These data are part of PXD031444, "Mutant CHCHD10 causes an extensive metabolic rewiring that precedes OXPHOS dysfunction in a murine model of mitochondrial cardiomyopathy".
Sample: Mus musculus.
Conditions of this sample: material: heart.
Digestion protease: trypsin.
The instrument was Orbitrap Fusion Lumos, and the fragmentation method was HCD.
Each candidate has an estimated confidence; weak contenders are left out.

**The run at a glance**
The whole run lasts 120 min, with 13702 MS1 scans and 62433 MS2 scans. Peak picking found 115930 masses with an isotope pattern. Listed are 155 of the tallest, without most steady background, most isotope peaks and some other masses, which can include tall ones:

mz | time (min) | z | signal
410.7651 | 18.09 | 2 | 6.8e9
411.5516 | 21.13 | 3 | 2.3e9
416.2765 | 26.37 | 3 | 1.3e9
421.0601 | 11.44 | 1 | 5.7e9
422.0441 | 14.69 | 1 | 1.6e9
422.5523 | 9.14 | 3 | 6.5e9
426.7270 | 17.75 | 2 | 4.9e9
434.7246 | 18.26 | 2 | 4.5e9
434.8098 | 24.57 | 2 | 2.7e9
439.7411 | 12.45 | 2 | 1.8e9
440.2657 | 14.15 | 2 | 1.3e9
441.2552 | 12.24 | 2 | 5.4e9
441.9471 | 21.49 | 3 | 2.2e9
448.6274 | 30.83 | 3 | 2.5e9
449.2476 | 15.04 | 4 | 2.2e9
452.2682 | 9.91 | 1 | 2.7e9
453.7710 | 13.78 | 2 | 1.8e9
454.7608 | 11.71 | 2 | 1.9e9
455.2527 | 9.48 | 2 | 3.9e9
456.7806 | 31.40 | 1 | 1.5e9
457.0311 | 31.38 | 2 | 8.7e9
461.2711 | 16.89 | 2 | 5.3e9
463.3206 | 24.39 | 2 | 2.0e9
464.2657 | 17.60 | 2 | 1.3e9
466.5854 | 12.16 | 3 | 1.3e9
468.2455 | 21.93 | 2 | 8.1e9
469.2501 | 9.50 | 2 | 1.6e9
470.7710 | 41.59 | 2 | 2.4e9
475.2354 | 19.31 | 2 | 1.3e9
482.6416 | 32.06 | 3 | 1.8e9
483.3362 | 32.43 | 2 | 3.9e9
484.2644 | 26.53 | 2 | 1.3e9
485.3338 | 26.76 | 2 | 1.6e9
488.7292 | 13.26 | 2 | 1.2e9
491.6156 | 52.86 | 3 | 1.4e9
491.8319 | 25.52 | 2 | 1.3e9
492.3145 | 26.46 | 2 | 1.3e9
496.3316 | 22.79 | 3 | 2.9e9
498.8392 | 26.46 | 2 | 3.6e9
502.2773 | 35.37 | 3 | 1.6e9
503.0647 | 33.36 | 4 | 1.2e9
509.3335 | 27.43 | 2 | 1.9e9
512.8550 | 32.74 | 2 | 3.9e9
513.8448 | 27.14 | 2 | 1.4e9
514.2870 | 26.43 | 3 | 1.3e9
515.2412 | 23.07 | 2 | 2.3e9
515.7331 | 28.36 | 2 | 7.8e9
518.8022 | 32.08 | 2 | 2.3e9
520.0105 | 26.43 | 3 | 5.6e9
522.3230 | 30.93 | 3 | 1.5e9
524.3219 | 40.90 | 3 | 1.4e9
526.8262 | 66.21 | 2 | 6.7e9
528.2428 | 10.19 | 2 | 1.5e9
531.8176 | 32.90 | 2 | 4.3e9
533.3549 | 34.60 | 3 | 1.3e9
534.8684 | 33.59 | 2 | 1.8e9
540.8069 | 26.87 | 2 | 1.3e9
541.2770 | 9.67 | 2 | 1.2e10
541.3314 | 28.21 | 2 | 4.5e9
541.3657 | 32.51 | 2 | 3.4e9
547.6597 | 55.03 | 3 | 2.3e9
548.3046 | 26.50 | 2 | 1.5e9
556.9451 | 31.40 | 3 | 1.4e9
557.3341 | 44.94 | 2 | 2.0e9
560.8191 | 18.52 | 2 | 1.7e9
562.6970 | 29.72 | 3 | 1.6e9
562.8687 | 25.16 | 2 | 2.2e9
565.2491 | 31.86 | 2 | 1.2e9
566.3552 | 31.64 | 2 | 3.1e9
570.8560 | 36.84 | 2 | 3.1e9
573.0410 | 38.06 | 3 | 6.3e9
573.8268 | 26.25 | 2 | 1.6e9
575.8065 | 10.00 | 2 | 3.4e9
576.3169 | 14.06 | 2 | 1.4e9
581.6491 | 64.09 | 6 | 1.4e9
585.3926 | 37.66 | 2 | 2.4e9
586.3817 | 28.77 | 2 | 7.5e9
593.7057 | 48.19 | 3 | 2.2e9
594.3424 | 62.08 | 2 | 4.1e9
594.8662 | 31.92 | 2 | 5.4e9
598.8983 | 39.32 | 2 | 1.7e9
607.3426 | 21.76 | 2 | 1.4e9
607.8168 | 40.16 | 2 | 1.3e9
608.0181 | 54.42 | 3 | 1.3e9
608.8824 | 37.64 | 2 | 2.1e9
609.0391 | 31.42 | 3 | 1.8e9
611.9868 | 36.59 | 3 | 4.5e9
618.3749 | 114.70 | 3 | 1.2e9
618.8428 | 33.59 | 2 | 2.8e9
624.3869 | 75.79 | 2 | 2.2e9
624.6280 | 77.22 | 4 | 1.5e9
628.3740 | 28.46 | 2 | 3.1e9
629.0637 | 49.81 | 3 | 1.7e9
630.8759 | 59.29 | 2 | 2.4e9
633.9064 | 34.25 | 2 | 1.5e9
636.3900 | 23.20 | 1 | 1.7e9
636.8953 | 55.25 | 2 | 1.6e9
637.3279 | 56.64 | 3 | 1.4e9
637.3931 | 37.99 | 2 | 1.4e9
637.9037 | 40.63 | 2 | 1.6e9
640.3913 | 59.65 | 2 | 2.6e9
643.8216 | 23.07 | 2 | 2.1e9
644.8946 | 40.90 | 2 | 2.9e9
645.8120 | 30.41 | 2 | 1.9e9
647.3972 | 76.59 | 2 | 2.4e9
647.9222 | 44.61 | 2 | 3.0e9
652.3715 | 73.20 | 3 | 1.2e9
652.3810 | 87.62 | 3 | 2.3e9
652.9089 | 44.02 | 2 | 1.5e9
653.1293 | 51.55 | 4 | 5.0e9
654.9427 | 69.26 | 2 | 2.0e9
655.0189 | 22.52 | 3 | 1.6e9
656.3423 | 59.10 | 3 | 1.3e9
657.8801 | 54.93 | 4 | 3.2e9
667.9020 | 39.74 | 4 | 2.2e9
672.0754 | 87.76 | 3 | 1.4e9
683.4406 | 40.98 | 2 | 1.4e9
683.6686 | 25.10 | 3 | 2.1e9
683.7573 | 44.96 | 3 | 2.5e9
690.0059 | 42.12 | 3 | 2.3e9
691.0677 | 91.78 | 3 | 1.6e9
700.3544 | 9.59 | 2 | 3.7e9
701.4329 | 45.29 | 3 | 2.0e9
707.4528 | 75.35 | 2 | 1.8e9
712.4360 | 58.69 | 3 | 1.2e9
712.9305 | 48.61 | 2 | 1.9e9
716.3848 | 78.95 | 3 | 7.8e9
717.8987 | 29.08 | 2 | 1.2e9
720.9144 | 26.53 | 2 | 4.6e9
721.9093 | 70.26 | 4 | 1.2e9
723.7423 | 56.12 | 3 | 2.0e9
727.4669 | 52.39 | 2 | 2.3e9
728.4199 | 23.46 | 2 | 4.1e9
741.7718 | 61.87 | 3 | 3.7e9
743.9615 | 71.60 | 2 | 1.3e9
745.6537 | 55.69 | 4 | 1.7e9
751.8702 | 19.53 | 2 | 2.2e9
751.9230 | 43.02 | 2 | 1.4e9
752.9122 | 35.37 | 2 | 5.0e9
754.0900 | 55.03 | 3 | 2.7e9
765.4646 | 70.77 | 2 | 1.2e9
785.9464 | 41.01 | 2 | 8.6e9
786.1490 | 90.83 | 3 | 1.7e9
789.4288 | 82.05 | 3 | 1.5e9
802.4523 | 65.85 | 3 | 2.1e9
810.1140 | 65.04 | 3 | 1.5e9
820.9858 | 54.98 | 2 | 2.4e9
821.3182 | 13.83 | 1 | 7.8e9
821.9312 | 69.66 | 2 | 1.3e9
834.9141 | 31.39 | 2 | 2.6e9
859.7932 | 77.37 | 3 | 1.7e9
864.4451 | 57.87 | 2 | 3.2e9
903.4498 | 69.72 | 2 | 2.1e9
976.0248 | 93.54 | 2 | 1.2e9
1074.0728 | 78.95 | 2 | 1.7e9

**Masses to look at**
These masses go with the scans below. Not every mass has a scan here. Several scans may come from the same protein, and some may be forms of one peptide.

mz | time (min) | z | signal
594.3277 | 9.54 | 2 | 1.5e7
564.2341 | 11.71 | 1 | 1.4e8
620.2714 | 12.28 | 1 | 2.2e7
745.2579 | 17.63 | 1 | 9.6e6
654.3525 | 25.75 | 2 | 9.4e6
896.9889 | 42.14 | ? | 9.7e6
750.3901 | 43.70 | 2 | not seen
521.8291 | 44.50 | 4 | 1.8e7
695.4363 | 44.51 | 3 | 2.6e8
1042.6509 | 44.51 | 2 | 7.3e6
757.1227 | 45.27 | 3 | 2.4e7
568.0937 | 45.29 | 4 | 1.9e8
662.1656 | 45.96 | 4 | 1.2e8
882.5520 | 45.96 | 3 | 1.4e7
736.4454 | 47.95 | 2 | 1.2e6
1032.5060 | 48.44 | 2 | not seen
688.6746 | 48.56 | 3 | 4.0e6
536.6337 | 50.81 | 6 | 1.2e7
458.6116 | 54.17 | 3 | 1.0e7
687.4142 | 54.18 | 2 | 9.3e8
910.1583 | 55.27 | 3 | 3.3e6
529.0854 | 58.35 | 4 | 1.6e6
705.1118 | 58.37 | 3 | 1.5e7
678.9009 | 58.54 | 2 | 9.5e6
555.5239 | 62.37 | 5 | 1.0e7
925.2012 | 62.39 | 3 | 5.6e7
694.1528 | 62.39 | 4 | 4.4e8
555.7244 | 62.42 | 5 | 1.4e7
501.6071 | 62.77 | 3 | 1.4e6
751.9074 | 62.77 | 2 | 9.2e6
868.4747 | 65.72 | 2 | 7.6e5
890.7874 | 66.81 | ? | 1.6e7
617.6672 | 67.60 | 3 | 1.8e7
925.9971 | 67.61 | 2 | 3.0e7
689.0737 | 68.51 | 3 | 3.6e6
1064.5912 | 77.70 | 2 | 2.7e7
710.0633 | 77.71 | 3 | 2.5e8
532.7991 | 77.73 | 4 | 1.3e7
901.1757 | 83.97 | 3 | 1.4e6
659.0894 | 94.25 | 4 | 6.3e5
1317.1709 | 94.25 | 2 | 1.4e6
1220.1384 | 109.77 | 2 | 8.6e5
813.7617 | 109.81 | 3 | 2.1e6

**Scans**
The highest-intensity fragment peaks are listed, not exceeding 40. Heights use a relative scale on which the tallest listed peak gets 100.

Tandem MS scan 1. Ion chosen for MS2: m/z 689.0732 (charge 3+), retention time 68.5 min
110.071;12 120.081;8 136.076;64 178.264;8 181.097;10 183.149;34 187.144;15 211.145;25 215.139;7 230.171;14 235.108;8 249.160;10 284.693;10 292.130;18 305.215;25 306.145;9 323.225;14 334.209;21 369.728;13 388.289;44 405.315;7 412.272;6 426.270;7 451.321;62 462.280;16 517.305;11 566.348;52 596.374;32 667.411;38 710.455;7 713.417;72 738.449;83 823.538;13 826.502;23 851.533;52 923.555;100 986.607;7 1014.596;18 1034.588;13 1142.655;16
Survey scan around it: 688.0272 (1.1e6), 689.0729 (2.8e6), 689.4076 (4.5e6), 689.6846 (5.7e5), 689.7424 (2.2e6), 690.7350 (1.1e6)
Annotated peaks: y1 +K(tmtpro) (451.321), y2 +D (566.348), y3 +F (713.417), y4 +L (826.502), y5 +P (923.555), y5^2+ (462.280), b2 +K(tmtpro)Y (596.374), b3 +A (667.411), b3^2+ (334.209), b4 +A (738.449), b4^2+ (369.728), b5 +L (851.533), b5^2+ (426.270), b6 +Y (1014.596), b7 +Q (1142.655), y6-NH3 (1034.588), y6-H2O^2+ (517.305), a1 (405.315), a4 (710.455), a5 (823.538), a6 (986.607), int PL-CO (183.149), int PL (211.145), int YA (235.108), int YQ (292.130), int YAA (306.145), imm(F) (120.081), imm(Y) (136.076), whole tag (305.215)
Potential peptides:
1. K(tmtpro)YAALYQPLFDK(tmtpro) - fairly confident
2. (tmtpro)-KYAALYQPLFDK(tmtpro) - doubtful
Protein: Nucleosome assembly protein 1-like 4 (Nap1l4, Q78ZA7)

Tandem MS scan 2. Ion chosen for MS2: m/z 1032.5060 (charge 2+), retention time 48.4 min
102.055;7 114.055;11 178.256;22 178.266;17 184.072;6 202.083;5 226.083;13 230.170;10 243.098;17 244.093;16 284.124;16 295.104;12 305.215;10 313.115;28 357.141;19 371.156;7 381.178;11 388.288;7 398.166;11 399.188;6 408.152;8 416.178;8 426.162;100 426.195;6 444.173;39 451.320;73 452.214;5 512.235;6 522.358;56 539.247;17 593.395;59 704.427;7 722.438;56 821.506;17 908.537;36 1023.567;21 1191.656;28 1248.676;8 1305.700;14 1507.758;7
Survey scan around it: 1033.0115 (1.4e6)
Annotated peaks: y1 +K(tmtpro) (451.320), y2 +A (522.358), y3 +A (593.395), y4 +E (722.438), y5 +V (821.506), y6 +S (908.537), y7 +D (1023.567), y9 +PA (1191.656), y10 +G (1248.676), y11 +G (1305.700), y13 +SD (1507.758), b1 +(ac)-A (114.055), b2 +E (243.098), b3 +N (357.141), b4 +S (444.173), y4-H2O (704.427), b4-H2O (426.162), b5-H2O (539.247), a4 (416.178), int NS-H2O (184.072), int NS (202.083), int EN-H2O (226.083), int EN (244.093), int PAD (284.124), int PADS (371.156), imm(E) (102.055), whole tag (305.215)
Potential peptides:
1. (ac)-AENSLSDGGPADSVEAAK(tmtpro) - confident
Protein: Nucleosome assembly protein 1-like 4 (Nap1l4, Q78ZA7)

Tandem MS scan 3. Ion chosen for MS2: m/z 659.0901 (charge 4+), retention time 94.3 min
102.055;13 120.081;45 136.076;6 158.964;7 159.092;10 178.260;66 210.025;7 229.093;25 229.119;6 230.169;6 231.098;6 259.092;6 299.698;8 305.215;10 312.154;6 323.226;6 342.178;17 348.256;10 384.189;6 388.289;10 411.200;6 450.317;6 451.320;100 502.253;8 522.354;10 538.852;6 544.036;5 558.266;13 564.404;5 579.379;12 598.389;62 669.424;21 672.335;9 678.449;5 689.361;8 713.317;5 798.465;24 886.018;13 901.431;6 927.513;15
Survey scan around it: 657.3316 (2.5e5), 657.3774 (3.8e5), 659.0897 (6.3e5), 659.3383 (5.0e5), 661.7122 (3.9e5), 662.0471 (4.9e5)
Annotated peaks: y1 +K(tmtpro) (451.320), y2 +F (598.389), y2^2+ (299.698), y3 +A (669.424), y4 +E (798.465), y5 +E (927.513), b2 +NN (229.093), b3 +L (342.178), b6 +SFI (689.361), b4-H2O (411.200), b5-H2O (558.266), b6-NH3 (672.335), int LD (229.119), int ET (231.098), int EE (259.092), imm(E) (102.055), imm(F) (120.081), whole tag (305.215)
Potential peptides:
1. NNLSFIETSALDSTNVEEAFK(tmtpro) - fairly confident
Protein: Ras-related protein Rab-11B (Rab11b, P46638)

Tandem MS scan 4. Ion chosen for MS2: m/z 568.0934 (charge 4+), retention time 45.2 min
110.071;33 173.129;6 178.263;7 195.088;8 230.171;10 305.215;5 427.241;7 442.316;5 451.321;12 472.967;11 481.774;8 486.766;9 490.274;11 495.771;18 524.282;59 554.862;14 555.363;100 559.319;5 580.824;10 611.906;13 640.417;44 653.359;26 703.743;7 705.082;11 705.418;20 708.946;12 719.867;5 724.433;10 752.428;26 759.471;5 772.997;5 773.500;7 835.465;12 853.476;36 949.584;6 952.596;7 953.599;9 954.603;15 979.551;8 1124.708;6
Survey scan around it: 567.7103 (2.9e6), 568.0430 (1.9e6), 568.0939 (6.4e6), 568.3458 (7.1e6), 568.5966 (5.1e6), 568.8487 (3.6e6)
Annotated peaks: y1 +K(tmtpro) (451.321), y2^2+ +K(tmtpro) (442.316), y4^2+ +PE (555.363), y5^2+ +L (611.906), y6^2+ +G (640.417), y7^2+ +H (708.946), y7^3+ (472.967), y8^2+ +T (759.471), b4 (653.359), b5 +V (752.428), b6 +T (853.476), b7^2+ +H (495.771), b8^2+ +G (524.282), b9^2+ +L (580.824), b6-H2O (835.465), b7-H2O^2+ (486.766), a5 (724.433), int HG (195.088), imm(H) (110.071), whole tag (305.215)
Potential peptides:
1. (tmtpro)-SFGGVTHGLPEK(tmtpro)K(tmtpro) - confident
Protein: Very long-chain specific acyl-CoA dehydrogenase, mitochondrial (Acadvl, P50544)

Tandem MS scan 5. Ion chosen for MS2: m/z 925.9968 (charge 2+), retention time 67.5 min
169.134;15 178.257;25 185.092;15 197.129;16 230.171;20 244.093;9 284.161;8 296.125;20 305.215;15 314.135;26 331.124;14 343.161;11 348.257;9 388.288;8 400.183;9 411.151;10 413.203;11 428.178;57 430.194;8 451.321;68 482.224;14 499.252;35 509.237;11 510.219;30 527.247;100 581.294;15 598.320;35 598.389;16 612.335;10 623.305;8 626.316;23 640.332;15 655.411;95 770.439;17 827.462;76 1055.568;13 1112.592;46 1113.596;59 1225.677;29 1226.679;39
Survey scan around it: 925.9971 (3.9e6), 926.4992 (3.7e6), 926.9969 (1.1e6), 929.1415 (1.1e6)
Annotated peaks: y1 +K(tmtpro) (451.321), y2 +F (598.389), y3 +G (655.411), y4 +D (770.439), y5 +G (827.462), y7 +EV (1055.568), y8 +G (1112.592), y9 +L (1225.677), b2 +VP (197.129), b3 +S (284.161), b4 +E (413.203), b5 +N (527.247), b6 +V (626.316), b5-H2O (509.237), b5-NH3 (510.219), a2 (169.134), a5 (499.252), a6 (598.320), int PS (185.092), int EN (244.093), int PSE-H2O (296.125), int PSE (314.135), int SEN (331.124), int ENV (343.161), int PSEN (428.178), int SENV (430.194), int PSENVL (640.332), whole tag (305.215), y8 isotope (1113.596), y9 isotope (1226.679)
Potential peptides:
1. VPSENVLGEVGDGFK(tmtpro) - confident
Protein: Very long-chain specific acyl-CoA dehydrogenase, mitochondrial (Acadvl, P50544)

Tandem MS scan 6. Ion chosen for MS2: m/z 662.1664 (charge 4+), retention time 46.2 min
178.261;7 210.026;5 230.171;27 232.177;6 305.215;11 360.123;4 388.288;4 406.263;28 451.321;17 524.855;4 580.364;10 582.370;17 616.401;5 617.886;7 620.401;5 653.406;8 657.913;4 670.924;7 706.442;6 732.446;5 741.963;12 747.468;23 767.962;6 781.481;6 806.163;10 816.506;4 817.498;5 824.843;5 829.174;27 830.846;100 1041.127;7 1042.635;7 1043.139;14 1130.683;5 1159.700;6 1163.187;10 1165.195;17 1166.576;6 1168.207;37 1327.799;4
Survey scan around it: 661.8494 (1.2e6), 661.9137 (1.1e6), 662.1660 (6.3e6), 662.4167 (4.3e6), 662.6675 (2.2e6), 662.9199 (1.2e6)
Annotated peaks: y1 +K(tmtpro) (451.321), y2 +E (580.364), y6^2+ (620.401), y7^2+ +T (670.924), y8^2+ +A (706.442), y9^2+ +A (741.963), y13^3+ (747.468), b1 +(tmtpro)-T (406.263), b3 +PI (616.401), b4^2+ +K(tmtpro) (524.855), b5^2+ +D (582.370), b6^2+ +A (617.886), b7^2+ +A (653.406), b9^2+ +TG (732.446), b10^2+ +A (767.962), b11^2+ +V (817.498), precursor-NH3^4+ (657.913), whole tag (305.215)
Potential peptides:
1. (tmtpro)-TPIK(tmtpro)DAATGAVK(tmtpro)EK(tmtpro) - confident
Protein: Very long-chain specific acyl-CoA dehydrogenase, mitochondrial (Acadvl, P50544)

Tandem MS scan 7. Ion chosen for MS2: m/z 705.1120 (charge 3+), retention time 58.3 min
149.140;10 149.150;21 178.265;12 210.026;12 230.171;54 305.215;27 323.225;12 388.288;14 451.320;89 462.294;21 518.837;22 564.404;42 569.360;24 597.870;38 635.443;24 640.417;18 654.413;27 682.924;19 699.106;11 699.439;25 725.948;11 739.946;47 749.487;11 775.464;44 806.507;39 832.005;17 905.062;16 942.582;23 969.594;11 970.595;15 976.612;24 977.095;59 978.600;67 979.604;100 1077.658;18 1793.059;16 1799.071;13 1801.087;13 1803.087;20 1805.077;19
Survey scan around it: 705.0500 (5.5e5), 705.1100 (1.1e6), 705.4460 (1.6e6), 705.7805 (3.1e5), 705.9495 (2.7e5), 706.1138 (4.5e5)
Annotated peaks: y1 +K(tmtpro) (451.320), y2 +L (564.404), y3 +A (635.443), y4 +N (749.487), y5 +G (806.507), y7 +GL (976.612), y8 +T (1077.658), b3^2+ +(tmtpro)-GK(tmtpro)E (462.294), b4^2+ +L (518.837), b5^2+ +T (569.360), b6^2+ +G (597.870), b7^2+ +L (654.413), b8^2+ +G (682.924), b9^2+ +N (739.946), b10^2+ +A (775.464), b11^2+ +L (832.005), precursor-H2O^3+ (699.106), precursor-NH3^3+ (699.439), whole tag (305.215)
Potential peptides:
1. (tmtpro)-GK(tmtpro)ELTGLGNALK(tmtpro) - confident
Protein: Very long-chain specific acyl-CoA dehydrogenase, mitochondrial (Acadvl, P50544)

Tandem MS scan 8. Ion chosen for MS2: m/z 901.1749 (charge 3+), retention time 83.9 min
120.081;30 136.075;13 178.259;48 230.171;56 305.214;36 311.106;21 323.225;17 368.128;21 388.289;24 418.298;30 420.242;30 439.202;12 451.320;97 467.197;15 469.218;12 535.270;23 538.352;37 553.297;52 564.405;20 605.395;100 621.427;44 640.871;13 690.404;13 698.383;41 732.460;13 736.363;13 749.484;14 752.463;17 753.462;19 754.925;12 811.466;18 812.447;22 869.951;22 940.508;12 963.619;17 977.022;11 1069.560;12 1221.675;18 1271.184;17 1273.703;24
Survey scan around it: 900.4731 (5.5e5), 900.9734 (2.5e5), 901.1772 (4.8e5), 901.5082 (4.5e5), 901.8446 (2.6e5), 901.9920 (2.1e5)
Annotated peaks: y1 +K(tmtpro) (451.320), y2 +L (564.405), y3 +G (621.427), y4 +Q (749.484), y6 +TL (963.619), b1 +(tmtpro)-N(deam) (420.242), b2 +D (535.270), b6^2+ (640.871), b7^2+ +V (690.404), b8^2+ +E (754.925), b9^2+ +D (812.447), b10^2+ +D (869.951), b12^2+ +TL (977.022), b14^2+ +QG (1069.560), y4-NH3 (732.460), whole tag (305.214)
Potential peptides:
1. (tmtpro)-N(deam)DALEK(tmtpro)VEDDTLQGLK(tmtpro) - confident
Protein: Very long-chain specific acyl-CoA dehydrogenase, mitochondrial (Acadvl, P50544)

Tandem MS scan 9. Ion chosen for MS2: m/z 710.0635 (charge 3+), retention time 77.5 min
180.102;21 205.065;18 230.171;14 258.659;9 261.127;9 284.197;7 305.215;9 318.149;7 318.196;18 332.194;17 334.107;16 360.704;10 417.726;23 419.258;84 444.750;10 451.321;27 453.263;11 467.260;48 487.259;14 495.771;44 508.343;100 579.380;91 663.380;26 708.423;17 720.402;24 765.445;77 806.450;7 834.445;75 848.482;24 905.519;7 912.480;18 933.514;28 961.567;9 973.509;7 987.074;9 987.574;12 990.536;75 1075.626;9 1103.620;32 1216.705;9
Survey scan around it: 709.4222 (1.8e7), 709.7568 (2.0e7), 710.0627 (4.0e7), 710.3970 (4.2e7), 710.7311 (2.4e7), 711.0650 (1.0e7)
Annotated peaks: y1 +K(tmtpro) (451.321), y2 +G (508.343), y3 +A (579.380), y4 +E (708.423), y5 +G (765.445), y6 +M(ox) (912.480), b1 +(tmtpro)-N (419.258), b3 +PF (663.380), b4 +G (720.402), b5 +N (834.445), b6 +V (933.514), b7 +G (990.536), b8 +L (1103.620), b9 +L (1216.705), y6-CH4SO (848.482), y7-CH4SO (961.567), b7-NH3 (973.509), a5 (806.450), a6 (905.519), a8 (1075.626), int M(ox)G (205.065), int LM(ox) (261.127), int GLL (284.197), int LM(ox)G (318.149), int M(ox)GE (334.107), whole tag (305.215)
Potential peptides:
1. (tmtpro)-NPFGNVGLLM(ox)GEAGK(tmtpro) - confident
Protein: Very long-chain specific acyl-CoA dehydrogenase, mitochondrial (Acadvl, P50544)

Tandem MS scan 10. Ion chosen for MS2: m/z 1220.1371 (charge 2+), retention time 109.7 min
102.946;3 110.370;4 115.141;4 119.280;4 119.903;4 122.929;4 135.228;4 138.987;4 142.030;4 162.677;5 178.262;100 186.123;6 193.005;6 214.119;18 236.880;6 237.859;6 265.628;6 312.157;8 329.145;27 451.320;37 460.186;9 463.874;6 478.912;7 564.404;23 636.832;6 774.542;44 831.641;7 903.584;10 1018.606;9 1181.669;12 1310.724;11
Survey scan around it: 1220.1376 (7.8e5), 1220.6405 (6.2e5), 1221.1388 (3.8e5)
Annotated peaks: y1 +K(tmtpro) (451.320), y2 +L (564.404), y4 +PI (774.542), y5 +E (903.584), y6 +D (1018.606), y7 +Y (1181.669), y8 +E (1310.724), b2 +NV (214.119), b3 +D (329.145), b4 +M (460.186), a2 (186.123)
Potential peptides:
1. NVDMLSELVQEYDEPILK(tmtpro) - confident
Protein: Nucleosome assembly protein 1-like 4 (Nap1l4, Q78ZA7)

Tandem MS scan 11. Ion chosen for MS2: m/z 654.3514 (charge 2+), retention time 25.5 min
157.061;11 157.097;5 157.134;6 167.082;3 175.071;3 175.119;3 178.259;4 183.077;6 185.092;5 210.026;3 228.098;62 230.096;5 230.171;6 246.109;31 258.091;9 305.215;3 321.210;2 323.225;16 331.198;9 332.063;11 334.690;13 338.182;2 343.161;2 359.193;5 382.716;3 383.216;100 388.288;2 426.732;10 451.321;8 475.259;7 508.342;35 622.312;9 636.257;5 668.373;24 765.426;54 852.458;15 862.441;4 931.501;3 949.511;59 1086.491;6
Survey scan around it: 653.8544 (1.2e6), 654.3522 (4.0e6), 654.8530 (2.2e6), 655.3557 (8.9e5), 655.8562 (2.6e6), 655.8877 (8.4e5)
Annotated peaks: y1 +K(tmtpro) (451.321), y2 +G (508.342), y3 +C(cam) (668.373), y4 +P (765.426), y5 +S (852.458), y5^2+ (426.732), y6 +P (949.511), y6^2+ (475.259), b2 +SS (175.071), b3 +A (246.109), b4 +I (359.193), y6-H2O (931.501), b2-H2O (157.061), b3-H2O (228.098), a4 (331.198), int PS-CO (157.097), int PS-H2O (167.082), int PS (185.092), int PC(cam)-CO (230.096), int PC(cam) (258.091), whole tag (305.215)
Potential peptides:
1. SSAIPSPC(cam)GK(tmtpro) - confident
Protein: Very long-chain specific acyl-CoA dehydrogenase, mitochondrial (Acadvl, P50544)

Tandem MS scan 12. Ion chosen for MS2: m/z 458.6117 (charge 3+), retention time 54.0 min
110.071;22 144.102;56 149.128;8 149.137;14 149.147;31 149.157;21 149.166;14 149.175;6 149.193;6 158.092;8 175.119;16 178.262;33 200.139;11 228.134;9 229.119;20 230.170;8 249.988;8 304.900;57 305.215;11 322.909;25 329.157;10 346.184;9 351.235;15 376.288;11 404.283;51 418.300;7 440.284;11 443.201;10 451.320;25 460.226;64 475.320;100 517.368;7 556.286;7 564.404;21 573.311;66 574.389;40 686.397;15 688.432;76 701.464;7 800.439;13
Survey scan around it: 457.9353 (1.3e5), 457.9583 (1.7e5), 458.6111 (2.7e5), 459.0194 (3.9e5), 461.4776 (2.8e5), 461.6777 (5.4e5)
Annotated peaks: y1 +R (175.119), y3 +NG (346.184), y4 +N (460.226), y5 +L (573.311), y6 +I (686.397), y7 +N (800.439), b1 +(tmtpro)-V (404.283), b2 +A (475.320), b3 +V (574.389), b4 +N (688.432), y1-NH3 (158.092), y3-NH3 (329.157), y4-NH3 (443.201), y5-NH3 (556.286), a1 (376.288), int NI-CO (200.139), int NI (228.134), int VNIL (440.284), whole tag (305.215)
Potential peptides:
1. (tmtpro)-VAVNILNNGR - confident
Protein: Very long-chain specific acyl-CoA dehydrogenase, mitochondrial (Acadvl, P50544)

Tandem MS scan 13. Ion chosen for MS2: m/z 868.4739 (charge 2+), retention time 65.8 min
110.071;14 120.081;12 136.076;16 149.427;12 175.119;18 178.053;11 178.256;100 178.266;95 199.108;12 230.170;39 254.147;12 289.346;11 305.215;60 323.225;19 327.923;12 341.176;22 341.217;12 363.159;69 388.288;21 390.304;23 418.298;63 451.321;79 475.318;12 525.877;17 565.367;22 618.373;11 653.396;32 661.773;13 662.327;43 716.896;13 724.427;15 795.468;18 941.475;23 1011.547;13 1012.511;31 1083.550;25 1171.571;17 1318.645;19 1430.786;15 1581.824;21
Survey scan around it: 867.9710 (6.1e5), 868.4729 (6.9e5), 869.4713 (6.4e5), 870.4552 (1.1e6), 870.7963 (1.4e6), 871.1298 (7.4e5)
Annotated peaks: y1 +K(tmtpro) (451.321), y2 +W(ox) (653.396), y3 +A (724.427), y4 +A (795.468), y6 +SE (1011.547), y7 +C(cam) (1171.571), y8 +F (1318.645), b1 +(tmtpro)-I (418.298), b2 +F (565.367), b5 +C(cam)SE (941.475), b6 +A (1012.511), b7 +A (1083.550), a1 (390.304), imm(F) (120.081), whole tag (305.215)
Potential peptides:
1. (tmtpro)-IFC(cam)SEAAW(ox)K(tmtpro) - fairly confident
Protein: Very long-chain specific acyl-CoA dehydrogenase, mitochondrial (Acadvl, P50544)

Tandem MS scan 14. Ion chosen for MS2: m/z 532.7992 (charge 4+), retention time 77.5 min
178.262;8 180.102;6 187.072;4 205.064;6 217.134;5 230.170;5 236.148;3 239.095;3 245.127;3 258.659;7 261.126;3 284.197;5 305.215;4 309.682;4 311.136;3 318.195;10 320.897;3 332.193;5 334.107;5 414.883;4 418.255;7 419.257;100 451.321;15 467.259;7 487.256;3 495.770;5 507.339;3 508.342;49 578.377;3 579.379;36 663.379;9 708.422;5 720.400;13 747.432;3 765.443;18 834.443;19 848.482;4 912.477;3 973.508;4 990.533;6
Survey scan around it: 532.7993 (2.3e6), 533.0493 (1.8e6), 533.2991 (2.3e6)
Same neutral mass as scan 9, in a different charge state and at about the same time. Shared peaks include scan 9's b5, b7, y1, y2, y3, y4, y5 and y6.
Annotated peaks: y1 +K(tmtpro) (451.321), y2 +G (508.342), y3 +A (579.379), y4 +E (708.422), y5 +G (765.443), y6 +M(ox) (912.477), b1 +(tmtpro)-N (419.257), b3 +PF (663.379), b4 +G (720.400), b5 +N (834.443), b7 +VG (990.533), y5-H2O (747.432), y6-CH4SO (848.482), b7-NH3 (973.508), int GE (187.072), int M(ox)G (205.064), int PF-CO (217.134), int PF (245.127), int LM(ox) (261.126), int GLL (284.197), int M(ox)GE (334.107), whole tag (305.215)
Potential peptides:
1. (tmtpro)-NPFGNVGLLM(ox)GEAGK(tmtpro) - confident
Protein: Very long-chain specific acyl-CoA dehydrogenase, mitochondrial (Acadvl, P50544)

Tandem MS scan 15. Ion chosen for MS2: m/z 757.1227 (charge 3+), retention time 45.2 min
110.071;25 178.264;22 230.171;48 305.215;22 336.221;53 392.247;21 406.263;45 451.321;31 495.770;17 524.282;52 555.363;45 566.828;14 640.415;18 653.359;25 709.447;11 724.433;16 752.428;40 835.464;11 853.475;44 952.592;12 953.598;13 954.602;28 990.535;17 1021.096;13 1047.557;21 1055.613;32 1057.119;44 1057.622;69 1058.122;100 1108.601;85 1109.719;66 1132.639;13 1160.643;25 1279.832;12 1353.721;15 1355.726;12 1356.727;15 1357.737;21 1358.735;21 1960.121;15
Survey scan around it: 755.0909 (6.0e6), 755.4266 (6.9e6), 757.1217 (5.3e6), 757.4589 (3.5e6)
Same neutral mass as scan 4, at another charge and at about the same time. Recurring here: that scan's b4, b5, b6, b7^2+, b8^2+, y1, y4^2+ and y6^2+.
Annotated peaks: y1 +K(tmtpro) (451.321), y4 +PEK(tmtpro) (1109.719), y4^2+ (555.363), y6 +GL (1279.832), y6^2+ (640.415), b1 +(tmtpro)-S (392.247), b4 +FGG (653.359), b5 +V (752.428), b6 +T (853.475), b7 +H (990.535), b7^2+ (495.770), b8 +G (1047.557), b8^2+ (524.282), b9 +L (1160.643), b6-H2O (835.464), a5 (724.433), a9 (1132.639), imm(H) (110.071), whole tag (305.215)
Potential peptides:
1. (tmtpro)-SFGGVTHGLPEK(tmtpro)K(tmtpro) - confident
Protein: Very long-chain specific acyl-CoA dehydrogenase, mitochondrial (Acadvl, P50544)

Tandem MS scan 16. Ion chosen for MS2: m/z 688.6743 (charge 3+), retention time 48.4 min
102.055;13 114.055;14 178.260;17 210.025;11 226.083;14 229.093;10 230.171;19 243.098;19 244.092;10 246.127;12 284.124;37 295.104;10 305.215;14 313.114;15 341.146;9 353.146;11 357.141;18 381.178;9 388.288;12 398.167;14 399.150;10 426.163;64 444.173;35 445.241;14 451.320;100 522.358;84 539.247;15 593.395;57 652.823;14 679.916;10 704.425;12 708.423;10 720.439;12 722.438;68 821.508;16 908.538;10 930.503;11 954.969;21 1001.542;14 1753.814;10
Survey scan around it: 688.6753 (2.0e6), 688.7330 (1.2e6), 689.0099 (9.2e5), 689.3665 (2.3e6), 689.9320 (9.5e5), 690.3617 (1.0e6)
Same neutral mass as scan 2, at another charge and at about the same time. Shared peaks include scan 2's b3, b4, y1, y2, y3, y4, y5 and y6.
Annotated peaks: y1 +K(tmtpro) (451.320), y2 +A (522.358), y3 +A (593.395), y4 +E (722.438), y5 +V (821.508), y6 +S (908.538), b1 +(ac)-A (114.055), b2 +E (243.098), b3 +N (357.141), b4 +S (444.173), y4-H2O (704.425), b4-H2O (426.163), b5-H2O (539.247), int EN-H2O (226.083), int EN (244.092), int PAD (284.124), int GPAD (341.146), imm(E) (102.055), whole tag (305.215)
Potential peptides:
1. (ac)-AENSLSDGGPADSVEAAK(tmtpro) - confident
Protein: Nucleosome assembly protein 1-like 4 (Nap1l4, Q78ZA7)

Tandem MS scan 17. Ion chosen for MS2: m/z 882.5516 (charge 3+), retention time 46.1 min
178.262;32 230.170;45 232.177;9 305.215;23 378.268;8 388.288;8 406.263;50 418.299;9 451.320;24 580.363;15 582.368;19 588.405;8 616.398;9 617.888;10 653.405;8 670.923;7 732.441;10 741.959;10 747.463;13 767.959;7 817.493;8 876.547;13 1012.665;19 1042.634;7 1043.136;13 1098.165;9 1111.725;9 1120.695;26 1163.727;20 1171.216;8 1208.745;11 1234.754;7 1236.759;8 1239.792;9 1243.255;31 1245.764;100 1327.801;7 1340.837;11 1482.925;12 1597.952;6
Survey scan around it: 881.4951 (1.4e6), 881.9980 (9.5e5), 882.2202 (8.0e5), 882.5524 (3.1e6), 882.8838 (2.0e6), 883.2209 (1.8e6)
The same neutral mass as scan 6, at another charge and at about the same time. Recurring here: scan 6's b9^2+, b10^2+, b11^2+, y1, y2, y7^2+, y9^2+ and y13^3+.
Annotated peaks: y1 +K(tmtpro) (451.320), y2 +E (580.363), y3 +K(tmtpro) (1012.665), y4 +V (1111.725), y6 +GA (1239.792), y7 +T (1340.837), y7^2+ (670.923), y9 +AA (1482.925), y9^2+ (741.959), y10 +D (1597.952), y13^2+ +PIK(tmtpro) (1120.695), y13^3+ (747.463), b1 +(tmtpro)-T (406.263), b3 +PI (616.398), b5 +K(tmtpro)D (1163.727), b5^2+ (582.368), b6^2+ +A (617.888), b7^2+ +A (653.405), b9^2+ +TG (732.441), b10^2+ +A (767.959), b11^2+ +V (817.493), b13^2+ +K(tmtpro)E (1098.165), a1 (378.268), a3 (588.405), precursor-H2O^3+ (876.547), whole tag (305.215)
Potential peptides:
1. (tmtpro)-TPIK(tmtpro)DAATGAVK(tmtpro)EK(tmtpro) - confident
Protein: Very long-chain specific acyl-CoA dehydrogenase, mitochondrial (Acadvl, P50544)

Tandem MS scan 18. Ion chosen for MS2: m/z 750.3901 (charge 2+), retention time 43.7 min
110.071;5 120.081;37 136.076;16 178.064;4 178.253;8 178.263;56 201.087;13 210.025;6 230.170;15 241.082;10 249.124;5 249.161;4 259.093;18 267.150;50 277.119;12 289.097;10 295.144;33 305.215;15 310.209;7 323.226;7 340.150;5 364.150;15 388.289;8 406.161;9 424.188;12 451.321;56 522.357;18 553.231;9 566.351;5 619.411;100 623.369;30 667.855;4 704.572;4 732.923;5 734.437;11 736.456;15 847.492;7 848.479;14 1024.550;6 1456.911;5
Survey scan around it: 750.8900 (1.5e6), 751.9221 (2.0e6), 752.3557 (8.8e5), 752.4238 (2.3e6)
Annotated peaks: y1 +K(tmtpro) (451.321), y2 +A (522.357), y3 +P (619.411), y4 +D (734.437), y5 +N (848.479), b2 +FF (295.144), b3 +E (424.188), b4 +E (553.231), y9-H2O^2+ (667.855), a2 (267.150), int EE-H2O (241.082), int FE-CO (249.124), int EE (259.093), int FE (277.119), int FEE (406.161), imm(F) (120.081), whole tag (305.215)
Potential peptides:
1. FFEEVNDPAK(tmtpro) - confident
Protein: Very long-chain specific acyl-CoA dehydrogenase, mitochondrial (Acadvl, P50544)

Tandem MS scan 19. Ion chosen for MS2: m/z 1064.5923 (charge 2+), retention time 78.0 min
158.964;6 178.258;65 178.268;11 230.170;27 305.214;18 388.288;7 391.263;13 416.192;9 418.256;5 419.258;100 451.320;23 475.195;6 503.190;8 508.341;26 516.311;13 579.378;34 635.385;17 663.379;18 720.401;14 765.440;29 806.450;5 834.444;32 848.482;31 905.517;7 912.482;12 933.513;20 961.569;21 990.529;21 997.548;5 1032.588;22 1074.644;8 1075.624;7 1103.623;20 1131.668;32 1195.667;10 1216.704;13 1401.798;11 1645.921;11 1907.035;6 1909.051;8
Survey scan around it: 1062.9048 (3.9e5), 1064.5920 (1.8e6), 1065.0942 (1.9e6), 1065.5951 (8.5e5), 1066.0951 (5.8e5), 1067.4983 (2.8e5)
The same neutral mass as scan 9, in a different charge state. The peaks in common include scan 9's b7, b8, b9, y1, y2, y3, y5 and y6.
Annotated peaks: y1 +K(tmtpro) (451.320), y2 +G (508.341), y3 +A (579.378), y5 +GE (765.440), y6 +M(ox) (912.482), y9 +GLL (1195.667), b1 +(tmtpro)-N (419.258), b2 +P (516.311), b3 +F (663.379), b4 +G (720.401), b5 +N (834.444), b6 +V (933.513), b7 +G (990.529), b8 +L (1103.623), b9 +L (1216.704), y6-CH4SO (848.482), y7-CH4SO (961.569), y8-CH4SO (1074.644), y9-CH4SO (1131.668), y12-CH4SO (1401.798), y14-CH4SO (1645.921), a1 (391.263), a3 (635.385), a5 (806.450), a6 (905.517), a8 (1075.624), precursor-CH4SO^2+ (1032.588), int PFGN (416.192), whole tag (305.214)
Potential peptides:
1. (tmtpro)-NPFGNVGLLM(ox)GEAGK(tmtpro) - confident
Protein: Very long-chain specific acyl-CoA dehydrogenase, mitochondrial (Acadvl, P50544)

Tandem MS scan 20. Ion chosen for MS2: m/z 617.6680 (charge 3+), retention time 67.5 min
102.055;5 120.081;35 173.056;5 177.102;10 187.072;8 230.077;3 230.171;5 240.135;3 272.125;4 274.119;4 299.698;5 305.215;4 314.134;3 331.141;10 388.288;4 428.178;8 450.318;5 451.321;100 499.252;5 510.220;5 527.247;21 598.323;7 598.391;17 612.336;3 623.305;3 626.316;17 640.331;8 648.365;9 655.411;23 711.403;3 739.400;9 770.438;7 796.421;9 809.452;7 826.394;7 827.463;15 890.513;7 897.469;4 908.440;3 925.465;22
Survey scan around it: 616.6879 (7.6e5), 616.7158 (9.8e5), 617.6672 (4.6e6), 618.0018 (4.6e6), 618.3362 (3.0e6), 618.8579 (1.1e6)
The same neutral mass as scan 5, at another charge and at about the same time. The peaks in common include scan 5's b5, b6, y1, y2, y3, y4 and y5.
Annotated peaks: y1 +K(tmtpro) (451.321), y2 +F (598.391), y2^2+ (299.698), y3 +G (655.411), y4 +D (770.438), y5 +G (827.463), b5 (527.247), b6 +V (626.316), b7 +L (739.400), b8 +G (796.421), b9 +E (925.465), y5-H2O (809.452), b5-NH3 (510.220), b9-NH3 (908.440), a5 (499.252), a6 (598.323), a7 (711.403), a9 (897.469), int GD (173.056), int GE (187.072), int GDG (230.077), int VGD (272.125), int PSE (314.134), int PSEN (428.178), int PSENVL (640.331), imm(E) (102.055), imm(F) (120.081), whole tag (305.215)
Potential peptides:
1. VPSENVLGEVGDGFK(tmtpro) - confident
Protein: Very long-chain specific acyl-CoA dehydrogenase, mitochondrial (Acadvl, P50544)

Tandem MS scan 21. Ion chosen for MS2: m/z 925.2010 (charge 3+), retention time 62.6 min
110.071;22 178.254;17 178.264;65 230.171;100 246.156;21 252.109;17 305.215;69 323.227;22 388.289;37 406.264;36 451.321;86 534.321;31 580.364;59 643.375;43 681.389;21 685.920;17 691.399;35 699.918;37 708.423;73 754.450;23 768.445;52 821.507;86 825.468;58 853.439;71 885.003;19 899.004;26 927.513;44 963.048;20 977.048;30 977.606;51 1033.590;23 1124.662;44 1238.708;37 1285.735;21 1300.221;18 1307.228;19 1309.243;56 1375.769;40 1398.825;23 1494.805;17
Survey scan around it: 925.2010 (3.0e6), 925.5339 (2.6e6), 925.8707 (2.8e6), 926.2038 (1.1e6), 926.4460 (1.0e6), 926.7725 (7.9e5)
Annotated peaks: y1 +K(tmtpro) (451.321), y2 +E (580.364), y3 +Q (708.423), y4 +I (821.507), y6 +GV (977.606), y7 +F (1124.662), y8 +N (1238.708), y9 +H (1375.769), b1 +(tmtpro)-T (406.264), b2 +Q (534.321), b3 +F (681.389), b5 +GD (853.439), b6 +K(tmtpro) (1285.735), b6^2+ (643.375), b7 +I (1398.825), b7^2+ (699.918), b8^2+ +H (768.445), b9^2+ +N (825.468), b10^2+ +F (899.004), b11^2+ +G (927.513), b12^2+ +V (977.048), b13^2+ +I (1033.590), y3-NH3 (691.399), int HN (252.109), imm(H) (110.071), whole tag (305.215)
Potential peptides:
1. (tmtpro)-TQFGDK(tmtpro)IHNFGVIQEK(tmtpro) - confident
Protein: Very long-chain specific acyl-CoA dehydrogenase, mitochondrial (Acadvl, P50544)

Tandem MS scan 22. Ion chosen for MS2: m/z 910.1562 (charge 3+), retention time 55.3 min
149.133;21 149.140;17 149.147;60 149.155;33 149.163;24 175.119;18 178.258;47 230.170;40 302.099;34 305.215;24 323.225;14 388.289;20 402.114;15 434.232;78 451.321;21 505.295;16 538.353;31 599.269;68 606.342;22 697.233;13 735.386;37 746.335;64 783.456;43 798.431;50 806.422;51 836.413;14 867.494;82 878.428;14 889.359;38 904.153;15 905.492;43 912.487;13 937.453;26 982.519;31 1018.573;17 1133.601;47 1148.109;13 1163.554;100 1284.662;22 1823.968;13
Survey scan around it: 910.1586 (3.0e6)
Annotated peaks: y1 +R (175.119), y4 +AST (434.232), y8 (836.413), y9 +T (937.453), y11 +PE (1163.554), y12^2+ +K(tmtpro) (798.431), y14 +LD (1823.968), y14^2+ (912.487), b2 +(tmtpro)-EA (505.295), b3 +T (606.342), b4 +Q(deam) (735.386), b5 +A (806.422), b6 +V (905.492), b7 +L (1018.573), b8 +D (1133.601), b9^2+ +K(tmtpro) (783.456), b16^2+ (1148.109), precursor-H2O^3+ (904.153), whole tag (305.215)
Potential peptides:
1. (tmtpro)-EATQ(deam)AVLDK(tmtpro)PETLSSDASTR - confident
Protein: Very long-chain specific acyl-CoA dehydrogenase, mitochondrial (Acadvl, P50544)

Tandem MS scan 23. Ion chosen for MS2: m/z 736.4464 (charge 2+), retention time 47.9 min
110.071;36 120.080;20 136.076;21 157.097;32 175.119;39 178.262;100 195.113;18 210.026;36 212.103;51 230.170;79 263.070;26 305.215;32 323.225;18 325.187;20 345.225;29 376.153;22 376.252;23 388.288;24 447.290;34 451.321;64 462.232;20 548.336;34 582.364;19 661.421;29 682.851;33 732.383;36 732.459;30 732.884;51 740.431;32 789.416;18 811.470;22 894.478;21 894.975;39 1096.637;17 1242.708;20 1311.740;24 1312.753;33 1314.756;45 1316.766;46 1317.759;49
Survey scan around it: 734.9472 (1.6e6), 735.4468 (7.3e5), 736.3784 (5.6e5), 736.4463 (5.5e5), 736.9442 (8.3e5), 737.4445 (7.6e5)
Annotated peaks: y1 +K(tmtpro) (451.321), y2 +M (582.364), y4 +GT (740.431), y5 +A (811.470), y8 +ATL (1096.637), b1 +(tmtpro)-A (376.252), b2 +A (447.290), b3 +T (548.336), b4 +L (661.421), b5 +A (732.459), whole tag (305.215)
Potential peptides:
1. (tmtpro)-AATLAGTMK(tmtpro) - confident
Protein: Very long-chain specific acyl-CoA dehydrogenase, mitochondrial (Acadvl, P50544)

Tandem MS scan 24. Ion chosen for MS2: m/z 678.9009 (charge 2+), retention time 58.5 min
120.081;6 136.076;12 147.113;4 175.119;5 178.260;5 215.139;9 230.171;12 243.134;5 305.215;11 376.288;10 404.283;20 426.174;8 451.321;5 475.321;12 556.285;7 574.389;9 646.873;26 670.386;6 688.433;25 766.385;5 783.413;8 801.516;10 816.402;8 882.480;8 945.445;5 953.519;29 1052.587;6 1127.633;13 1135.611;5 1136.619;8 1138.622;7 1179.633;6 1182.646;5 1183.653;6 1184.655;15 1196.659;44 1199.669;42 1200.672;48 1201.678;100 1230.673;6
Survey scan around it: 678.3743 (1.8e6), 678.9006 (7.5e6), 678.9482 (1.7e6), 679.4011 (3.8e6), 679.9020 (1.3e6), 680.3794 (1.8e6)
Annotated peaks: y1 +R (175.119), y5 (556.285), y7 +NI (783.413), y8 +V (882.480), y9 +A (953.519), b1 +(tmtpro)-V (404.283), b2 +A (475.321), b3 +V (574.389), b4 +N (688.433), b5 +I (801.516), y4-NH3 (426.174), y7-NH3 (766.385), a1 (376.288), precursor-NH3^2+ (670.386), whole tag (305.215)
Potential peptides:
1. (tmtpro)-VAVNILNN(-nh3)GR - doubtful
2. (tmtpro)-VAVNILN(-nh3)NGR - doubtful
Protein: Very long-chain specific acyl-CoA dehydrogenase, mitochondrial (Acadvl, P50544), if the peptide is right

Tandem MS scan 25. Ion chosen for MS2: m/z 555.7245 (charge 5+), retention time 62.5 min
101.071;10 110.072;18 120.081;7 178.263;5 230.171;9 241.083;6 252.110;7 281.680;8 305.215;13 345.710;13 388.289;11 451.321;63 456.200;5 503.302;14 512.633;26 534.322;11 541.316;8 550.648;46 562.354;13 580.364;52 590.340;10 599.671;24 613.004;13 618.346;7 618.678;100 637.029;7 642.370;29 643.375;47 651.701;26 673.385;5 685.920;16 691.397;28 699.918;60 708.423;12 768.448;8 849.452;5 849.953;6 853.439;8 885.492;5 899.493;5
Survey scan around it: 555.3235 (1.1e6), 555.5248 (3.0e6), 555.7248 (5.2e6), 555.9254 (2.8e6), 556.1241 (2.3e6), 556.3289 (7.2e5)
Annotated peaks: y1 +K(tmtpro) (451.321), y2 +E (580.364), y3 +Q (708.423), b2 +(tmtpro)-TQ (534.322), b5 +FGD (853.439), b6^2+ +K(tmtpro) (643.375), b7^2+ +I (699.918), b8^2+ +H (768.448), b8^3+ (512.633), b9^3+ +N (550.648), b10^3+ +F (599.671), b11^3+ +G (618.678), b12^3+ +V (651.701), y2-H2O (562.354), y2-H2O^2+ (281.680), y3-NH3 (691.397), y3-H2O^2+ (345.710), int HN (252.110), int HNFG (456.200), imm(Q) (101.071), imm(H) (110.072), imm(F) (120.081), whole tag (305.215)
Potential peptides:
1. (tmtpro)-TQFGDK(tmtpro)IHNFGVIQEK(tmtpro) with an M+1 precursor - fairly confident
2. (tmtpro)-TQFGDK(tmtpro)IHN(deam)FGVIQEK(tmtpro) - doubtful
Protein: Very long-chain specific acyl-CoA dehydrogenase, mitochondrial (Acadvl, P50544)

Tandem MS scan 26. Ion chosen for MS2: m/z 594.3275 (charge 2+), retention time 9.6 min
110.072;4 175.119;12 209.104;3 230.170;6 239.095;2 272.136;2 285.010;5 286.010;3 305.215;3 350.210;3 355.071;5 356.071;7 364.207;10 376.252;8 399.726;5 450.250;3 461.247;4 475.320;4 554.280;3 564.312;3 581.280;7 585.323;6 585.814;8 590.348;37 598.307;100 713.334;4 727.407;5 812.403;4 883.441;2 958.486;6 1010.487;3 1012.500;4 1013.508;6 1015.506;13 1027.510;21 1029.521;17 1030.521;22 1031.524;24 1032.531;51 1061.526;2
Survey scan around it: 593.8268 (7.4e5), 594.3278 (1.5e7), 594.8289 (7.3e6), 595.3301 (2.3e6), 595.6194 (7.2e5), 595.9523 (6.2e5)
Annotated peaks: y1 +R (175.119), y4 +ATN (461.247), y5 +H (598.307), y6 +D (713.334), y7 +V (812.403), b1 +(tmtpro)-A (376.252), b2 +V (475.320), b3 +D (590.348), b4 +H (727.407), b4^2+ (364.207), b5^2+ +A (399.726), b6^2+ +T (450.250), y2-NH3 (272.136), y5-NH3 (581.280), precursor-H2O^2+ (585.323), precursor-NH3^2+ (585.814), int HA (209.104), imm(H) (110.072), whole tag (305.215)
Potential peptides:
1. (tmtpro)-AVDHATNR - confident
Protein: Very long-chain specific acyl-CoA dehydrogenase, mitochondrial (Acadvl, P50544)

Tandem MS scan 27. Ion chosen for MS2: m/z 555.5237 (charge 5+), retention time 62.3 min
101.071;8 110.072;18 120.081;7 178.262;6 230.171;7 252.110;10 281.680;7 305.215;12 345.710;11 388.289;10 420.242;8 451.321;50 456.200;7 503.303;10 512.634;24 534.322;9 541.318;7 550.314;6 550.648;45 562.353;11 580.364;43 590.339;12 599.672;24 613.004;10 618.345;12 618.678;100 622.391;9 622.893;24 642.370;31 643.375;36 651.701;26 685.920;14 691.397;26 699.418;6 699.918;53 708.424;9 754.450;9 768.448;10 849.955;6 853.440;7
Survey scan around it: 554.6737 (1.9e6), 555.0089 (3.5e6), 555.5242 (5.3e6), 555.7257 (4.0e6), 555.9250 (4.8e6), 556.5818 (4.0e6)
Same neutral mass as scan 21, at another charge and at about the same time. Shared peaks include that scan's b2, b5, b6^2+, b7^2+, b8^2+, y1, y2 and y3.
Annotated peaks: y1 +K(tmtpro) (451.321), y2 +E (580.364), y3 +Q (708.424), b2 +(tmtpro)-TQ (534.322), b5 +FGD (853.440), b6^2+ +K(tmtpro) (643.375), b7^2+ +I (699.918), b8^2+ +H (768.448), b8^3+ (512.634), b9^3+ +N (550.648), b10^3+ +F (599.672), b11^3+ +G (618.678), b12^3+ +V (651.701), y2-H2O (562.353), y2-H2O^2+ (281.680), y3-NH3 (691.397), y3-H2O^2+ (345.710), int HN (252.110), int HNFG (456.200), imm(Q) (101.071), imm(H) (110.072), imm(F) (120.081), whole tag (305.215)
Potential peptides:
1. (tmtpro)-TQFGDK(tmtpro)IHNFGVIQEK(tmtpro) - confident
Protein: Very long-chain specific acyl-CoA dehydrogenase, mitochondrial (Acadvl, P50544)

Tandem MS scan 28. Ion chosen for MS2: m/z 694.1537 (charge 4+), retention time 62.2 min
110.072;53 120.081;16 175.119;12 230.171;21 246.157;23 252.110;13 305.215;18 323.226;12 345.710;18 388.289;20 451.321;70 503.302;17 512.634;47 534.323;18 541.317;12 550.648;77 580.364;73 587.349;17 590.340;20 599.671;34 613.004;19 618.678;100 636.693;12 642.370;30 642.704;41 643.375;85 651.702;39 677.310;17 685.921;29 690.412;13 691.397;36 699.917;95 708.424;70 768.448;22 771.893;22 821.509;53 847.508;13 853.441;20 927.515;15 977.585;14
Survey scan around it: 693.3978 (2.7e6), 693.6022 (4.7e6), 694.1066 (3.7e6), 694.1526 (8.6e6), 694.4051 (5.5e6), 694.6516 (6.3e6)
Same neutral mass as scan 27, at another charge and at about the same time. The peaks in common include that scan's b8^3+, b9^3+, b10^3+, b11^3+, b12^3+, y1, y2 and y3.
Annotated peaks: y1 +K(tmtpro) (451.321), y2 +E (580.364), y3 +Q (708.424), y4 +I (821.509), b2 +(tmtpro)-TQ (534.323), b5 +FGD (853.441), b6^2+ +K(tmtpro) (643.375), b7^2+ +I (699.917), b8^2+ +H (768.448), b8^3+ (512.634), b9^3+ +N (550.648), b10^3+ +F (599.671), b11^2+ +G (927.515), b11^3+ (618.678), b12^3+ +V (651.702), y3-H2O (690.412), y3-NH3 (691.397), y3-H2O^2+ (345.710), int HN (252.110), imm(H) (110.072), imm(F) (120.081), whole tag (305.215)
Potential peptides:
1. (tmtpro)-TQFGDK(tmtpro)IHNFGVIQEK(tmtpro) - confident
Protein: Very long-chain specific acyl-CoA dehydrogenase, mitochondrial (Acadvl, P50544)

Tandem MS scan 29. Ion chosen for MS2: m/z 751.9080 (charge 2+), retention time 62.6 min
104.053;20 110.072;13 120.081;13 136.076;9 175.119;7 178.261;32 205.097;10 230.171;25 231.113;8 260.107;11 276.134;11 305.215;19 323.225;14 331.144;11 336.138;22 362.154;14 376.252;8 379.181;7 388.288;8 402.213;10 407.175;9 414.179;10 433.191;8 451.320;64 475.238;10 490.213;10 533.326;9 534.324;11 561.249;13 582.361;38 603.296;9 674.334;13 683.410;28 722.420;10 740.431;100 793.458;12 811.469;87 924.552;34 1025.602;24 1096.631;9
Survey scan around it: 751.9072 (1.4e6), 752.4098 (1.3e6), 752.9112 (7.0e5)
Compared with scan 23, this peptide measures about 30.92 Da heavier. Shared peaks include that scan's y1, y2, y4, y5 and y8. Moved by the same mass: scan 23's b1 to 407.175 (b4 here).
Annotated peaks: y1 +K(tmtpro) (451.320), y2 +M (582.361), y3 +T (683.410), y4 +G (740.431), y5 +A (811.469), y6 +L (924.552), y7 +T (1025.602), y8 +A (1096.631), b2 +FG (205.097), b3 +M (336.138), b4 +A (407.175), y4-H2O (722.420), y5-H2O (793.458), b6-H2O (561.249), b7-H2O (674.334), a4 (379.181), int GMA (260.107), int GMAA (331.144), imm(M) (104.053), imm(F) (120.081), whole tag (305.215)
Potential peptides:
1. FGMAATLAGTMK(tmtpro) - confident
Protein: Very long-chain specific acyl-CoA dehydrogenase, mitochondrial (Acadvl, P50544)

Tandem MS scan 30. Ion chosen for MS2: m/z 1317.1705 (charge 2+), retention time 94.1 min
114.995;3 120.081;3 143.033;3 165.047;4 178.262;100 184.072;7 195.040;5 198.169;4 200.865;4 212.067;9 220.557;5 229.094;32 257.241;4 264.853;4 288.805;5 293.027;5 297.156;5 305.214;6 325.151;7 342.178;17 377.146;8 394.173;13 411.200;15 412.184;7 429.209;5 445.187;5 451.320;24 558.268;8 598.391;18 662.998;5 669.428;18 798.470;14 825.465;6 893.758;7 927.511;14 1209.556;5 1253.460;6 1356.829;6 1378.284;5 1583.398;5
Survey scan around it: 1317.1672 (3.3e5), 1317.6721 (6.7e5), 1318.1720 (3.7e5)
The same neutral mass as scan 3, in a different charge state and at about the same time. Shared peaks include that scan's b2, b3, y1, y2, y3, y4 and y5.
Annotated peaks: y1 +K(tmtpro) (451.320), y2 +F (598.391), y3 +A (669.428), y4 +E (798.470), y5 +E (927.511), b2 +NN (229.094), b3 +L (342.178), b4 +S (429.209), b2-NH3 (212.067), b3-NH3 (325.151), b4-H2O (411.200), b4-NH3 (412.184), b5-H2O (558.268), imm(F) (120.081), whole tag (305.214)
Potential peptides:
1. NNLSFIETSALDSTNVEEAFK(tmtpro) - fairly confident
Protein: Ras-related protein Rab-11B (Rab11b, P46638)

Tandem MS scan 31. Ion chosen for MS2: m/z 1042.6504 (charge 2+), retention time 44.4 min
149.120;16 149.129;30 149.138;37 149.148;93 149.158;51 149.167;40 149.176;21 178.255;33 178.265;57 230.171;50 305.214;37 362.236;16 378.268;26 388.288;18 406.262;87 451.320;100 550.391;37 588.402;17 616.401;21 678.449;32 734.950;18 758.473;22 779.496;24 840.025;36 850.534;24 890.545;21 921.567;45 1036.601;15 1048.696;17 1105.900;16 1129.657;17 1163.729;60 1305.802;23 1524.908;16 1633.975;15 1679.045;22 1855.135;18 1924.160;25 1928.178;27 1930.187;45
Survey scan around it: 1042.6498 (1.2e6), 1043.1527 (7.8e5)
Against scan 17, this peptide measures about 561.35 Da lighter. Recurring here: scan 17's b1, b3, b5 and y1. Moved by the same mass: scan 17's y4 to 550.391 (y2 here), y6 to 678.449 (y4 here), y7 to 779.496 (y5 here), y9 to 921.567 (y7 here), y10 to 1036.601 (y8 here).
Annotated peaks: y1 +K(tmtpro) (451.320), y2 +V (550.391), y4 +GA (678.449), y5 +T (779.496), y6 +A (850.534), y7 +A (921.567), y8 +D (1036.601), y9^2+ +K(tmtpro) (734.950), y11 +PI (1679.045), y11^2+ (840.025), b1 +(tmtpro)-T (406.262), b3 +PI (616.401), b4 +K(tmtpro) (1048.696), b5 +D (1163.729), b7 +AA (1305.802), b11 (1633.975), a1 (378.268), a3 (588.402), int PIK(tmtpro)D (758.473), whole tag (305.214)
Potential peptides:
1. (tmtpro)-TPIK(tmtpro)DAATGAVK(tmtpro) - confident
Protein: Very long-chain specific acyl-CoA dehydrogenase, mitochondrial (Acadvl, P50544)

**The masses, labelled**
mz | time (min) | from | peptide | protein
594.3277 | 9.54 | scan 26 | (tmtpro)-AVDHATNR | Acadvl
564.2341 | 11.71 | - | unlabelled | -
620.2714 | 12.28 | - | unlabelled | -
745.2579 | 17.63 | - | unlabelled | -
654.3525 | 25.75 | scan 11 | SSAIPSPC(cam)GK(tmtpro) | Acadvl
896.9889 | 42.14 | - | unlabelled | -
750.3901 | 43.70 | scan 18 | FFEEVNDPAK(tmtpro) | Acadvl
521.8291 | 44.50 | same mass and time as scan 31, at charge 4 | (tmtpro)-TPIK(tmtpro)DAATGAVK(tmtpro) | Acadvl
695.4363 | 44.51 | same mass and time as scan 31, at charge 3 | (tmtpro)-TPIK(tmtpro)DAATGAVK(tmtpro) | Acadvl
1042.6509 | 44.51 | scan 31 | (tmtpro)-TPIK(tmtpro)DAATGAVK(tmtpro) | Acadvl
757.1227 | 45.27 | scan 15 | (tmtpro)-SFGGVTHGLPEK(tmtpro)K(tmtpro) | Acadvl
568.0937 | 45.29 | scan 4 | (tmtpro)-SFGGVTHGLPEK(tmtpro)K(tmtpro) | Acadvl
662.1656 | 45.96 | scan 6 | (tmtpro)-TPIK(tmtpro)DAATGAVK(tmtpro)EK(tmtpro) | Acadvl
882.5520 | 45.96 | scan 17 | (tmtpro)-TPIK(tmtpro)DAATGAVK(tmtpro)EK(tmtpro) | Acadvl
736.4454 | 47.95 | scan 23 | (tmtpro)-AATLAGTMK(tmtpro) | Acadvl
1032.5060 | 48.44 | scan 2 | (ac)-AENSLSDGGPADSVEAAK(tmtpro) | Nap1l4
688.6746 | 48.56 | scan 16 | (ac)-AENSLSDGGPADSVEAAK(tmtpro) | Nap1l4
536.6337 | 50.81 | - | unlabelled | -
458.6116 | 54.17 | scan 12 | (tmtpro)-VAVNILNNGR | Acadvl
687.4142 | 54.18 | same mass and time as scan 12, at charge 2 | (tmtpro)-VAVNILNNGR | Acadvl
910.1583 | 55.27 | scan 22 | (tmtpro)-EATQ(deam)AVLDK(tmtpro)PETLSSDASTR | Acadvl
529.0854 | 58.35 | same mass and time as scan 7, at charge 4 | (tmtpro)-GK(tmtpro)ELTGLGNALK(tmtpro) | Acadvl
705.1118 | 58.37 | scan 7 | (tmtpro)-GK(tmtpro)ELTGLGNALK(tmtpro) | Acadvl
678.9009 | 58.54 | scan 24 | (tmtpro)-VAVNILNN(-nh3)GR (only a guess) | Acadvl, if the peptide is right
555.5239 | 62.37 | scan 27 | (tmtpro)-TQFGDK(tmtpro)IHNFGVIQEK(tmtpro) | Acadvl
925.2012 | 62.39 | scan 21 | (tmtpro)-TQFGDK(tmtpro)IHNFGVIQEK(tmtpro) | Acadvl
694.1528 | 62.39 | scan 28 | (tmtpro)-TQFGDK(tmtpro)IHNFGVIQEK(tmtpro) | Acadvl
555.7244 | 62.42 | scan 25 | (tmtpro)-TQFGDK(tmtpro)IHNFGVIQEK(tmtpro) with an M+1 precursor | Acadvl
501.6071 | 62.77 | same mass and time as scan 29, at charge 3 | FGMAATLAGTMK(tmtpro) | Acadvl
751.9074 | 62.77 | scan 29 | FGMAATLAGTMK(tmtpro) | Acadvl
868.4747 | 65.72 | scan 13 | (tmtpro)-IFC(cam)SEAAW(ox)K(tmtpro) | Acadvl
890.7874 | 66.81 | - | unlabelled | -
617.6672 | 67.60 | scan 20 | VPSENVLGEVGDGFK(tmtpro) | Acadvl
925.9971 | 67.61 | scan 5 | VPSENVLGEVGDGFK(tmtpro) | Acadvl
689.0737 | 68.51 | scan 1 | K(tmtpro)YAALYQPLFDK(tmtpro) (site uncertain) | Nap1l4
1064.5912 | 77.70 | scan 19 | (tmtpro)-NPFGNVGLLM(ox)GEAGK(tmtpro) | Acadvl
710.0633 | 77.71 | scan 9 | (tmtpro)-NPFGNVGLLM(ox)GEAGK(tmtpro) | Acadvl
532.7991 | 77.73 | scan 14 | (tmtpro)-NPFGNVGLLM(ox)GEAGK(tmtpro) | Acadvl
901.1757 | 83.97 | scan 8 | (tmtpro)-N(deam)DALEK(tmtpro)VEDDTLQGLK(tmtpro) | Acadvl
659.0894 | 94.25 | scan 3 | NNLSFIETSALDSTNVEEAFK(tmtpro) | Rab11b
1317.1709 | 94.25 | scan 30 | NNLSFIETSALDSTNVEEAFK(tmtpro) | Rab11b
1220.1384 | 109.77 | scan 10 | NVDMLSELVQEYDEPILK(tmtpro) | Nap1l4
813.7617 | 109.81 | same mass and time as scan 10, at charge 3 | NVDMLSELVQEYDEPILK(tmtpro) | Nap1l4

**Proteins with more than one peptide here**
- Scans 1, 2, 10 and 16: 3 peptides of Nucleosome assembly protein 1-like 4 (Nap1l4, Q78ZA7). These scans cover residues 2-19, 94-105 and 169-186 of its 375 residues.
- Scans 4, 5, 6, 7, 8, 9, 11, 12, 13, 14, 15, 17, 18, 19, 20, 21, 22, 23, 25, 26, 27, 28, 29 and 31: 16 peptides of Very long-chain specific acyl-CoA dehydrogenase, mitochondrial (Acadvl, P50544). These scans cover residues 44-63, 113-138, 231-240, 266-279, 288-300, 318-354, 360-383, 421-429 and 482-508 of its 656 residues. Scan 24 may belong here too.